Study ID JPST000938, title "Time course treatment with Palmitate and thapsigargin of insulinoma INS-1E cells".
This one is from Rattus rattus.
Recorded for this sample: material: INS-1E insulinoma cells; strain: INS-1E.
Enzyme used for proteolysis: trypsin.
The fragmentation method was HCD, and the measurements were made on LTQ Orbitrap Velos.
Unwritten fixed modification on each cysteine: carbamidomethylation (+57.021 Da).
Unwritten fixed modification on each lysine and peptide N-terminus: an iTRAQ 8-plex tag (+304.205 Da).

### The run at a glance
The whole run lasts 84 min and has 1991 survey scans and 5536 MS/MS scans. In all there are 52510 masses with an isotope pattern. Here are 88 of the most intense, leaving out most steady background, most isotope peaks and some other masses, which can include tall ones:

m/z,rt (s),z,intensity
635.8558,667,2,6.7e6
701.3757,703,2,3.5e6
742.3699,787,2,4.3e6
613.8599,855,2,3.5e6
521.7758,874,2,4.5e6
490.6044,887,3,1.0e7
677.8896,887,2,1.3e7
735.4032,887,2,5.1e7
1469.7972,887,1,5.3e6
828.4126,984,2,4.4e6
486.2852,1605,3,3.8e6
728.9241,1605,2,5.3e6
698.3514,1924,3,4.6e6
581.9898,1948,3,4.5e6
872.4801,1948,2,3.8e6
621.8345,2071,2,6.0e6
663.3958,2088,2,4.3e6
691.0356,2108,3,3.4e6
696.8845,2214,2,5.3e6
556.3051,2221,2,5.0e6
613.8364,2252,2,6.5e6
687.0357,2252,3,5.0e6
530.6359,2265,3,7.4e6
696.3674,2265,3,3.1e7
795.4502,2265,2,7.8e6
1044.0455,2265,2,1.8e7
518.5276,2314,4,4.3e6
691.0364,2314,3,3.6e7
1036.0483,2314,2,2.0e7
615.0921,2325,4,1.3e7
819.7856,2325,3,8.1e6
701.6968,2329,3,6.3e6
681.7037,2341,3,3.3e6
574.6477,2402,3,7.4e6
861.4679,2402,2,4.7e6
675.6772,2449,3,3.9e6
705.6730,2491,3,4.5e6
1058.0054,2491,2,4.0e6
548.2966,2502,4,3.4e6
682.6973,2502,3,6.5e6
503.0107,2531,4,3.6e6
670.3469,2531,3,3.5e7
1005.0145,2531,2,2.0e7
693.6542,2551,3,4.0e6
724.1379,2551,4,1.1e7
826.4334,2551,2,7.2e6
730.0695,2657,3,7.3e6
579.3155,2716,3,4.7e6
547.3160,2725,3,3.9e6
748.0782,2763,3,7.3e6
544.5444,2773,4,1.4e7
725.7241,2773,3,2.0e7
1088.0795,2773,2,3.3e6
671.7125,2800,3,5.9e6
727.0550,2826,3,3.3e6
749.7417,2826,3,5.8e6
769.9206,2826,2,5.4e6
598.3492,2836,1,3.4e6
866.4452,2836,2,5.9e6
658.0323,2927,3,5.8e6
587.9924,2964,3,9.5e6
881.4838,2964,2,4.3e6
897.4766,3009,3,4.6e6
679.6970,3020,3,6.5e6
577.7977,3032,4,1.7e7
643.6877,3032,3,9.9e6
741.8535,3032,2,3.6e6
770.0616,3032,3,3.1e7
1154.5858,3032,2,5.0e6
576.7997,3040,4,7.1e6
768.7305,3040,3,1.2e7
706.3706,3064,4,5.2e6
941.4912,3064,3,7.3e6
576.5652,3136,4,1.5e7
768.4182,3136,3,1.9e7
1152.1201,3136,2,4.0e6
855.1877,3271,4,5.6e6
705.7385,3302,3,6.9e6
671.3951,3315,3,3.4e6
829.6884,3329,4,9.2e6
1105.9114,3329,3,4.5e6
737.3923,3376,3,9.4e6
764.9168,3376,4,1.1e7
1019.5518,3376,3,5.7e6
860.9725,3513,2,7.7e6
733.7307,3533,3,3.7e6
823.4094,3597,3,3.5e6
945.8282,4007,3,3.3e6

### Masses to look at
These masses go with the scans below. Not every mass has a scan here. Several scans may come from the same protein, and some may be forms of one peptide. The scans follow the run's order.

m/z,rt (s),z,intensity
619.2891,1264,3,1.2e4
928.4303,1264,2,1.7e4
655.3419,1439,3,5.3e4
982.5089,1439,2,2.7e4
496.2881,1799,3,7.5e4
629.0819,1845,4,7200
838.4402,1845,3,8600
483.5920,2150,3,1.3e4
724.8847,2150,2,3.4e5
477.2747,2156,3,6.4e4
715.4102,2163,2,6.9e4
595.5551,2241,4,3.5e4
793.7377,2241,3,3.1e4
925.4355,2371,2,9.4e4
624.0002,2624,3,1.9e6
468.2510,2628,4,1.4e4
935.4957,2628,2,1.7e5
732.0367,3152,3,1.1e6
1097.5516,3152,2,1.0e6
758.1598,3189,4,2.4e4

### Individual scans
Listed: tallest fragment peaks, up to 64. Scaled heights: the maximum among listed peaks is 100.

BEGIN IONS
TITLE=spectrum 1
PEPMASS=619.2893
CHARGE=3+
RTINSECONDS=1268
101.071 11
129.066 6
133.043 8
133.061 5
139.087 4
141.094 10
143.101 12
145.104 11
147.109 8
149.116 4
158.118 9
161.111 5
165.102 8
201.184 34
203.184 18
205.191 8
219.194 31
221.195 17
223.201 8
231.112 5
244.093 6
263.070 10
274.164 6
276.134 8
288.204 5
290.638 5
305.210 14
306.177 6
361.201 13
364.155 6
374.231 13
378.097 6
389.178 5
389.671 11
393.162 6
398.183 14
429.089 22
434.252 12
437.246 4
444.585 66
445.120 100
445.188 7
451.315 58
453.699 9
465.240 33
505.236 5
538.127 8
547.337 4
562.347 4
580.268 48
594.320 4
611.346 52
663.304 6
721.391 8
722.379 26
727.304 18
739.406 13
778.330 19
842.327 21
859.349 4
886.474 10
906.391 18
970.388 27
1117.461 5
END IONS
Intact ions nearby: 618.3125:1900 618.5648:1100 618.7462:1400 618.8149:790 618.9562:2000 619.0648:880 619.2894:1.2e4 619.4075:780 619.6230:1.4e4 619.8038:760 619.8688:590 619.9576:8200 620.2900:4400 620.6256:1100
Identified fragments:
* 101.07 = Q immonium
* 133.04 = C(cam) immonium
* 305.21 = cleaved tag
* 306.18 = y2(2+)
* 378.10 = internal DM(+15.99)D
* 437.25 = a1
* 451.32 = y1
* 465.24 = b1
* 580.27 = b2
* 594.32 = y2-17
* 611.35 = y2
* 663.30 = b3-64
* 721.39 = y3-18
* 722.38 = y3-17
* 727.30 = b3
* 739.41 = y3
* 778.33 = b4-64
* 842.33 = b4
* 886.47 = y4
* 906.39 = b5-64
* 970.39 = b5
* 1117.46 = b6
Best match: CDM(+15.99)DQFQCK
ID confidence: 99%
Protein: Prolow-density lipoprotein receptor-related protein 1 (Lrp1, G3V928, Rattus norvegicus)

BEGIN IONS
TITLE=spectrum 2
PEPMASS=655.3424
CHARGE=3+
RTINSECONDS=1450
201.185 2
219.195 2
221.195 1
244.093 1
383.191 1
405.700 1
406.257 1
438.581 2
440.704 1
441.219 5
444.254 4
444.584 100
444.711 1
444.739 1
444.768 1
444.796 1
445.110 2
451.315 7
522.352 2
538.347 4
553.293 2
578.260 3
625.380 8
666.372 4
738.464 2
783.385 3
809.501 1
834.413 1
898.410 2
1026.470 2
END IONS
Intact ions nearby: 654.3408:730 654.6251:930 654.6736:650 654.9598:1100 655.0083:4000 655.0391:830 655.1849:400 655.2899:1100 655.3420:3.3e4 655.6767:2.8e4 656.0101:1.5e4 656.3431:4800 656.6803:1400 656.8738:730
Identified fragments:
* 406.26 = b1
* 451.32 = y1
* 538.35 = y2
* 553.29 = b2
* 625.38 = y3
* 738.46 = y4
* 783.39 = b4
* 809.50 = y5
* 834.41 = b5-64
* 898.41 = b5
* 1026.47 = b6
Best match: TM(+15.99)TEDQEALSSK
ID confidence: 99%
Protein: GRIP and coiled-coil domain-containing protein 2 (Gcc2, D3ZZL9, Rattus norvegicus)

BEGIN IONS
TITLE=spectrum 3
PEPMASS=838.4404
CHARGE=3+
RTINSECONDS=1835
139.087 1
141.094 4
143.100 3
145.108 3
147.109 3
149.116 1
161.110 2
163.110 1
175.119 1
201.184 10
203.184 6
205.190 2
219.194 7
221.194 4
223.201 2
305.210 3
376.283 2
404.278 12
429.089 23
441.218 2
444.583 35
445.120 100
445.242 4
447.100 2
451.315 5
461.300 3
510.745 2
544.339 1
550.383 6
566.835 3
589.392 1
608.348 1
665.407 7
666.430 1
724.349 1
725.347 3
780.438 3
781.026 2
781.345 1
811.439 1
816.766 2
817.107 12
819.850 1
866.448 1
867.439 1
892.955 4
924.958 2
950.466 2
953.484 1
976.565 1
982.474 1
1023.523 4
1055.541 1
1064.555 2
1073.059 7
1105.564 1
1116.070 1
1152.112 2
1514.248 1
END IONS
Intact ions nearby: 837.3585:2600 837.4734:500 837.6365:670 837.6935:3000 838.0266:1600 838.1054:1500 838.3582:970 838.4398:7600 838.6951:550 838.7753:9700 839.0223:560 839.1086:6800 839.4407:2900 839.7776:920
Identified fragments:
* 305.21 = cleaved tag
* 376.28 = a1
* 404.28 = b1
* 451.32 = y1
* 461.30 = b2
* 544.34 = b3-64
* 550.38 = y2
* 566.84 = y7(2+)
* 608.35 = b3
* 665.41 = y3
* 780.44 = y4
* 817.11 = precursor-64(3+)
* 867.44 = b13(2+)
* 924.96 = b14(2+)
* 953.48 = y14(2+)
* 976.57 = y6
* 982.47 = b15(2+)
* 1023.52 = y16-64(2+)
* 1055.54 = y16(2+)
Best match: VGM(+15.99)VETNSQDRPVDDVK
ID confidence: 99%
Protein: Peptidyl-prolyl cis-trans isomerase (Ppil1, Q4KLI4, Rattus norvegicus)

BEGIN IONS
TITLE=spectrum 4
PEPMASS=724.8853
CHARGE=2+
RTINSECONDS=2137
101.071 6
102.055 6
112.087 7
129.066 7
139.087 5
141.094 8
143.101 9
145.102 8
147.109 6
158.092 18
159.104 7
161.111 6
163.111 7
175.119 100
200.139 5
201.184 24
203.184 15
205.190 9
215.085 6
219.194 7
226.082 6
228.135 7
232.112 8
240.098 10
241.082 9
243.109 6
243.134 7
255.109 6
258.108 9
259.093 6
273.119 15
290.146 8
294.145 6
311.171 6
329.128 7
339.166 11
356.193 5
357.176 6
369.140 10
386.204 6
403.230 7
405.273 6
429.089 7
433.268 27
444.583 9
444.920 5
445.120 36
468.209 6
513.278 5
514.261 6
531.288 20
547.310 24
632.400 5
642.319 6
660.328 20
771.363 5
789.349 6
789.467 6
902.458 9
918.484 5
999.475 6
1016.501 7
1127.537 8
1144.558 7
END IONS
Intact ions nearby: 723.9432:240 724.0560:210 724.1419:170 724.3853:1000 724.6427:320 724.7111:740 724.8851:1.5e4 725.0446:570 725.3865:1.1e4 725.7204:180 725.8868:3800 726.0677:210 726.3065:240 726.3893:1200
Identified fragments:
* 101.07 = Q immonium
* 102.06 = E immonium
* 112.09 = R-17 immonium
* 158.09 = y1-17
* 175.12 = y1
* 200.14 = internal NL-28
* 228.14 = internal NL
* 240.10 = internal EQ-18
* 241.08 = internal EE-18
* 243.13 = internal LE
* 258.11 = internal EQ
* 259.09 = internal EE
* 273.12 = y2-17
* 290.15 = y2
* 339.17 = internal NLE-18
* 357.18 = internal NLE
* 386.20 = y3-17
* 403.23 = y3
* 405.27 = a1
* 433.27 = b1
* 513.28 = y4-18
* 514.26 = y4-17
* 531.29 = y4
* 547.31 = b2
* 632.40 = a3
* 642.32 = y5-18
* 660.33 = y5
* 771.36 = y6-18
* 902.46 = y7
* 918.48 = b5
* 999.48 = y8-17
* 1016.50 = y8
Best match: QNLEEQLDR
ID confidence: 99%
Protein: Protein LZIC (Lzic, Q5PQN7, Rattus norvegicus)

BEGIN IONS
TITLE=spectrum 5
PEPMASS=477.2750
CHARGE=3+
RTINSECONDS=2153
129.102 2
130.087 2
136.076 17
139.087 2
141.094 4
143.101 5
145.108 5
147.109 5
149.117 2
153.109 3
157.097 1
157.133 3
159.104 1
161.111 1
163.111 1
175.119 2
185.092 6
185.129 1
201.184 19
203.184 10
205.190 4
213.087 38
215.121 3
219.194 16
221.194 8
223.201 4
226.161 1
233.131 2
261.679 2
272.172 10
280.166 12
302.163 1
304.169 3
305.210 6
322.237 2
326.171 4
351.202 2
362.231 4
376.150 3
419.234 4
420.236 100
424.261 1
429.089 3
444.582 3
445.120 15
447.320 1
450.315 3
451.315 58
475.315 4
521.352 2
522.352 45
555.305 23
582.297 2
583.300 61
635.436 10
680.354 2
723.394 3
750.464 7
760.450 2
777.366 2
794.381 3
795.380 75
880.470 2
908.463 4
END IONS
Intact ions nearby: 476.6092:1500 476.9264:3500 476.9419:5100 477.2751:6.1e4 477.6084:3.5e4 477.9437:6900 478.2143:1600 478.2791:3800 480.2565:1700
Identified fragments:
* 136.08 = Y immonium
* 157.13 = internal LA-28
* 185.09 = internal PD-28
* 185.13 = internal LA
* 213.09 = internal PD
* 226.16 = y1(2+)
* 261.68 = y2(2+)
* 305.21 = cleaved tag
* 326.17 = internal PDL
* 376.15 = internal YPD
* 420.24 = b1
* 424.26 = y5(2+)
* 451.32 = y1
* 522.35 = y2
* 555.31 = a2
* 583.30 = b2
* 635.44 = y3
* 680.35 = b3
* 750.46 = y4
* 777.37 = b4-18
* 795.38 = b4
* 880.47 = a5
* 908.46 = b5
Best match: DYPDLAK
ID confidence: 99%
Protein: Sterol carrier protein 2 (Scp2, A6JYU0, Rattus norvegicus)

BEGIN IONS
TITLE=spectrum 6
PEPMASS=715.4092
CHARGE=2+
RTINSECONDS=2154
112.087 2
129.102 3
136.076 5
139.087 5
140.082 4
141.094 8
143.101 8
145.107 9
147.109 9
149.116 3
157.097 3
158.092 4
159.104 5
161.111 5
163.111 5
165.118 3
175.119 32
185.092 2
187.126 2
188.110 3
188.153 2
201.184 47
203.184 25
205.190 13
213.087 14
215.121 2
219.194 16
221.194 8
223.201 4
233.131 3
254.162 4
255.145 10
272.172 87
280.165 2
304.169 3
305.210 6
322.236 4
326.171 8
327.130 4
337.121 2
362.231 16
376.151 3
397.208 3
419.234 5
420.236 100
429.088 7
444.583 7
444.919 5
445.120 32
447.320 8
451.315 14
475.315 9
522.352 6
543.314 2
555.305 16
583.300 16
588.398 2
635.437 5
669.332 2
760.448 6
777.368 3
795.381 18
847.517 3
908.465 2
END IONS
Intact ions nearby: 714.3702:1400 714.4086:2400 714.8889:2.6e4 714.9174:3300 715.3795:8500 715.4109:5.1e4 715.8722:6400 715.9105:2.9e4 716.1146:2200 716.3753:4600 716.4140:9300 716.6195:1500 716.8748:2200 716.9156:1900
Same neutral mass as scan 5, in a different charge state and at about the same time. The peaks in common include scan 5's b1, b2, b4, b5, y1, y2 and y3.
Identified fragments:
* 136.08 = Y immonium
* 305.21 = cleaved tag
* 326.17 = internal PDL
* 376.15 = internal YPD
* 397.21 = internal PDLA
* 420.24 = b1
* 451.32 = y1
* 522.35 = y2
* 555.31 = a2
* 583.30 = b2
* 635.44 = y3
* 777.37 = b4-18
* 795.38 = b4
* 847.52 = y5
* 908.47 = b5
Best match: DYPDLAK
ID confidence: 99%
Protein: Sterol carrier protein 2 (Scp2, A6JYU0, Rattus norvegicus)

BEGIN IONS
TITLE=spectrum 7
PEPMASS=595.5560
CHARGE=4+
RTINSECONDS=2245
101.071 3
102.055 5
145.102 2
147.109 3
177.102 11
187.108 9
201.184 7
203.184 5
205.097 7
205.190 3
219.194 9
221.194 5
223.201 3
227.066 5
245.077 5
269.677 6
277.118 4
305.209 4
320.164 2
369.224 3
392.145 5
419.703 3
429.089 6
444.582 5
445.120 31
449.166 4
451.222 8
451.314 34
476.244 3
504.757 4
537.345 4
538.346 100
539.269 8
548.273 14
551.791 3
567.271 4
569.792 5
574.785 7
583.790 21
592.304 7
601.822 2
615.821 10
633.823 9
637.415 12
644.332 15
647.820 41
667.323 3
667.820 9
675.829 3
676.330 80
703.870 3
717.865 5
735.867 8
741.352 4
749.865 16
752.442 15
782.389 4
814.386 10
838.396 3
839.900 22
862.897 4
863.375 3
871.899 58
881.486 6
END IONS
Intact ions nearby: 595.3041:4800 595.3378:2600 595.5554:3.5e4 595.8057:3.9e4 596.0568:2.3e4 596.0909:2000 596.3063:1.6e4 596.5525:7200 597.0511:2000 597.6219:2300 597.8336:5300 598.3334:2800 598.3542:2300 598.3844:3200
Identified fragments:
* 101.07 = Q immonium
* 102.06 = E immonium
* 177.10 = internal GF-28
* 187.11 = internal VS
* 205.10 = internal GF
* 227.07 = internal ED-18
* 245.08 = internal ED
* 269.68 = y2(2+)
* 277.12 = internal FE
* 305.21 = cleaved tag
* 392.15 = internal FED
* 419.70 = b4(2+)
* 449.17 = internal GFED
* 451.31 = y1
* 476.24 = b5(2+)
* 504.76 = b6(2+)
* 538.35 = y2
* 548.27 = b7(2+)
* 567.27 = b2
* 574.79 = b8-18(2+)
* 583.79 = b8(2+)
* 637.42 = y3
* 647.82 = b9(2+)
* 667.32 = b10-18(2+)
* 667.82 = b10-17(2+)
* 676.33 = b10(2+)
* 741.35 = b11-17(2+)
* 749.87 = b11(2+)
* 752.44 = y4
* 814.39 = b12(2+)
* 838.40 = b4
* 862.90 = b13-18(2+)
* 863.38 = b13-17(2+)
* 871.90 = b13(2+)
* 881.49 = y5
Best match: M(+15.99)DRDLGSAQGFEDVSK
ID confidence: 99%
Protein: Zinc finger CCCH type containing 13 (Zc3h13, E9PSN4, Rattus norvegicus)

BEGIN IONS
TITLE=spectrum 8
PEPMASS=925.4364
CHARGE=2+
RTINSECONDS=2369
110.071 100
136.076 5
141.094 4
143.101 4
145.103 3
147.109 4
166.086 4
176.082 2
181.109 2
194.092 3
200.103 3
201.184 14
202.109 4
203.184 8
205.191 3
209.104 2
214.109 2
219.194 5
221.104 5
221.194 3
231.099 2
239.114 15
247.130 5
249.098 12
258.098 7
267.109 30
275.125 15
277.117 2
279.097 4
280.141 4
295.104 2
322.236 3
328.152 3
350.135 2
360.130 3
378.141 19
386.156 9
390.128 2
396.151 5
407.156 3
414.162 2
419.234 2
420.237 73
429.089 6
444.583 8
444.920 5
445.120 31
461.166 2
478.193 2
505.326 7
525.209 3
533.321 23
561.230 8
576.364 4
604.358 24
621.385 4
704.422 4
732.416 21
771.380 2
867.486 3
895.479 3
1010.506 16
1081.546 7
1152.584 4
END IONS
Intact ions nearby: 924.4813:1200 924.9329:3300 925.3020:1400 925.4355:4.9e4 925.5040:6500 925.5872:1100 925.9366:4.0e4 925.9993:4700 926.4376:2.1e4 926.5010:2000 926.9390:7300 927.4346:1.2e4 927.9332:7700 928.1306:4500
Identified fragments: none made
Best match: unknown

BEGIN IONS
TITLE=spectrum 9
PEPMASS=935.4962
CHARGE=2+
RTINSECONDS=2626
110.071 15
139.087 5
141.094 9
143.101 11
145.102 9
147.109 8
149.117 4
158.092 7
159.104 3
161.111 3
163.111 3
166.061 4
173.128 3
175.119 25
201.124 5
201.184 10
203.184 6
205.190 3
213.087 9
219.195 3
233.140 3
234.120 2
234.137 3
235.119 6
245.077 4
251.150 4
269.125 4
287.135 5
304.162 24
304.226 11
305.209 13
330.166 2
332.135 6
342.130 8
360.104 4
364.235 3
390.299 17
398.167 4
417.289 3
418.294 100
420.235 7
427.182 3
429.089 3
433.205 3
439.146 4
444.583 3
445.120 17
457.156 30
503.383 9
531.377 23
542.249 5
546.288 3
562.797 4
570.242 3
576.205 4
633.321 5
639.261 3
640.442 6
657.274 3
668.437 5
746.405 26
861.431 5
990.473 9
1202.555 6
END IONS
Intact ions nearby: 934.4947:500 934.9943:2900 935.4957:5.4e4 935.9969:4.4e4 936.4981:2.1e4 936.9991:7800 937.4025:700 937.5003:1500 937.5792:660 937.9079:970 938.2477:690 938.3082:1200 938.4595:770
Identified fragments:
* 110.07 = H immonium
* 158.09 = y1-17
* 173.13 = internal IS-28
* 175.12 = y1
* 201.12 = internal IS
* 213.09 = internal PD
* 235.12 = internal HP
* 245.08 = internal DE
* 251.15 = internal IH
* 287.14 = y2-17
* 304.16 = y2
* 305.21 = cleaved tag
* 330.17 = internal SLE
* 342.13 = internal PDE
* 360.10 = internal DED
* 390.30 = a1
* 418.29 = b1
* 433.21 = y3
* 457.16 = internal PDED
* 503.38 = a2
* 531.38 = b2
* 546.29 = y4
* 562.80 = b7(2+)
* 570.24 = internal PDEDI
* 633.32 = y5
* 640.44 = a3
* 657.27 = internal PDEDIS
* 668.44 = b3
* 746.41 = y6
* 861.43 = y7
* 990.47 = y8
* 1202.56 = y10
Best match: LIHPDEDISLEER
ID confidence: 99%
Protein: RCG33491, isoform CRA_a (Zfp207, A6HHB3, Rattus norvegicus)

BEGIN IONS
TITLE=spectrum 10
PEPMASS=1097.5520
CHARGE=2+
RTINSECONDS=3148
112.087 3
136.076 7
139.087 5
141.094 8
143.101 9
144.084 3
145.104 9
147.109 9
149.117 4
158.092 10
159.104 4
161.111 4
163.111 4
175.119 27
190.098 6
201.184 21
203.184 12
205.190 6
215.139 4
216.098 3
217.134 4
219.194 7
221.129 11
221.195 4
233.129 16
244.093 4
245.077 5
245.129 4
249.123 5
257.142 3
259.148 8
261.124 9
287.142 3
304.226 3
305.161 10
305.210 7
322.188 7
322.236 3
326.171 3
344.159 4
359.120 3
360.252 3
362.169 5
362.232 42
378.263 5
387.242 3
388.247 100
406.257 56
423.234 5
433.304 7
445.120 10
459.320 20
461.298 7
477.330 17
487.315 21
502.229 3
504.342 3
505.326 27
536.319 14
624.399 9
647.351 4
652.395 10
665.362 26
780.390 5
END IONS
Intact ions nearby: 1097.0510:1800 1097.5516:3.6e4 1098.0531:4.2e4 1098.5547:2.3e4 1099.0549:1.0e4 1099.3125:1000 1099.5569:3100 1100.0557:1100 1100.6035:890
Identified fragments:
* 112.09 = R-17 immonium
* 136.08 = Y immonium
* 158.09 = y1-17
* 175.12 = y1
* 305.16 = y2-17
* 305.21 = cleaved tag
* 322.19 = y2
* 344.16 = internal PYT-18
* 359.12 = internal NED
* 362.17 = internal PYT
* 378.26 = a1
* 406.26 = b1
* 423.23 = y3
* 477.33 = a2
* 487.32 = b2-18
* 505.33 = b2
* 536.32 = y4
* 624.40 = a3
* 647.35 = y5-18
* 652.40 = b3
* 665.36 = y5
* 780.39 = y6
Best match: TVFPYTGTNEDELTFR
ID confidence: 99%
Protein: CD2-associated protein (Cd2ap, F1LRS8, Rattus norvegicus)

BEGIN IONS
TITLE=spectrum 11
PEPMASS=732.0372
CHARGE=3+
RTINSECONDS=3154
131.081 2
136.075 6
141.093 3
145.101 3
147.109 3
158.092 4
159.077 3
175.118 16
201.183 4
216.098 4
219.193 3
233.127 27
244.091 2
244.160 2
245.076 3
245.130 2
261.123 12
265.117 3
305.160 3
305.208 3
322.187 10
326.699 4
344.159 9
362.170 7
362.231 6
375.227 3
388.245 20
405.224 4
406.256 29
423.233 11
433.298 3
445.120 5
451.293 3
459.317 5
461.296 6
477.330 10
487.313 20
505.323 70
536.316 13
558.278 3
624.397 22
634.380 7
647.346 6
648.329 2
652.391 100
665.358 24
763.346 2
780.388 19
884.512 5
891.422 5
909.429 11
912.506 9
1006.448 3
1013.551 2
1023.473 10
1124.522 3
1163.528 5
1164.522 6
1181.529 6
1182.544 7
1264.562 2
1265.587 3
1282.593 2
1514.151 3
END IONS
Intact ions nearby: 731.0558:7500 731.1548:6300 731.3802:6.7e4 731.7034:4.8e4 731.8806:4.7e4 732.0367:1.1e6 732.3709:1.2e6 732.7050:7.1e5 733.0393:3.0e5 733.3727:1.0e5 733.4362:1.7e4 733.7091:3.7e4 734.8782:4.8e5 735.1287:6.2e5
Same neutral mass as scan 10, in a different charge state and at about the same time. The peaks in common include scan 10's b2, b3, y1, y2, y3, y4, y5 and y6.
Identified fragments:
* 131.08 = internal TG-28
* 136.08 = Y immonium
* 158.09 = y1-17
* 159.08 = internal TG
* 175.12 = y1
* 216.10 = internal TN
* 233.13 = internal PY-28
* 244.09 = internal NE
* 245.08 = internal ED
* 245.13 = internal FP
* 261.12 = internal PY
* 265.12 = internal YT
* 305.16 = y2-17
* 305.21 = cleaved tag
* 322.19 = y2
* 344.16 = internal PYT-18
* 362.17 = internal PYT
* 405.22 = y3-18
* 406.26 = b1
* 423.23 = y3
* 477.33 = a2
* 487.31 = b2-18
* 505.32 = b2
* 536.32 = y4
* 624.40 = a3
* 634.38 = b3-18
* 647.35 = y5-18
* 648.33 = y5-17
* 652.39 = b3
* 665.36 = y5
* 763.35 = y6-17
* 780.39 = y6
* 884.51 = a5
* 891.42 = y7-18
* 909.43 = y7
* 912.51 = b5
* 1006.45 = y8-17
* 1013.55 = b6
* 1023.47 = y8
* 1124.52 = y9
* 1163.53 = y10-18
* 1164.52 = y10-17
* 1181.53 = y10
* 1182.54 = y10 isotope
* 1264.56 = y11-18
* 1282.59 = y11
Best match: TVFPYTGTNEDELTFR
ID confidence: 99%
Protein: CD2-associated protein (Cd2ap, F1LRS8, Rattus norvegicus)

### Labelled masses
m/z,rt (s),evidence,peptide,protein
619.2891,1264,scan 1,CDM(+15.99)DQFQCK,Lrp1
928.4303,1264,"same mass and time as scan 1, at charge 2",CDM(+15.99)DQFQCK,Lrp1
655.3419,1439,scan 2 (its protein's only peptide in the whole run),TM(+15.99)TEDQEALSSK,Gcc2 (rests on one peptide)
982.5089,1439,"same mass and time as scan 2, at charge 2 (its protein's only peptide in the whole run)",TM(+15.99)TEDQEALSSK,Gcc2 (rests on one peptide)
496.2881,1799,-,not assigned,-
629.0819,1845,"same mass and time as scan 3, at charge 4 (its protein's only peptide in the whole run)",VGM(+15.99)VETNSQDRPVDDVK,Ppil1 (rests on one peptide)
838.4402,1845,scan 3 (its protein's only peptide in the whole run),VGM(+15.99)VETNSQDRPVDDVK,Ppil1 (rests on one peptide)
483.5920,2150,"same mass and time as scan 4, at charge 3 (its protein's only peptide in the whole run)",QNLEEQLDR,Lzic (rests on one peptide)
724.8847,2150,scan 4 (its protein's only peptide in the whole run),QNLEEQLDR,Lzic (rests on one peptide)
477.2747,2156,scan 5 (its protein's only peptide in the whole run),DYPDLAK,Scp2 (rests on one peptide)
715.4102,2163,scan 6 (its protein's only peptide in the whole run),DYPDLAK,Scp2 (rests on one peptide)
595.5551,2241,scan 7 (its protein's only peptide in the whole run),M(+15.99)DRDLGSAQGFEDVSK,Zc3h13 (rests on one peptide)
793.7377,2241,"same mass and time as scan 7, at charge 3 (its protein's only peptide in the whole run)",M(+15.99)DRDLGSAQGFEDVSK,Zc3h13 (rests on one peptide)
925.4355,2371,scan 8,not assigned,-
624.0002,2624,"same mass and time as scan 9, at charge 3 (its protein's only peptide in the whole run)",LIHPDEDISLEER,Zfp207 (rests on one peptide)
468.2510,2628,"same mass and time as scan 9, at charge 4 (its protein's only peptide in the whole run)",LIHPDEDISLEER,Zfp207 (rests on one peptide)
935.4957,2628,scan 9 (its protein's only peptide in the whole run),LIHPDEDISLEER,Zfp207 (rests on one peptide)
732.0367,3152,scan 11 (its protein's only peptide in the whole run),TVFPYTGTNEDELTFR,Cd2ap (rests on one peptide)
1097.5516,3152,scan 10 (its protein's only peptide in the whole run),TVFPYTGTNEDELTFR,Cd2ap (rests on one peptide)
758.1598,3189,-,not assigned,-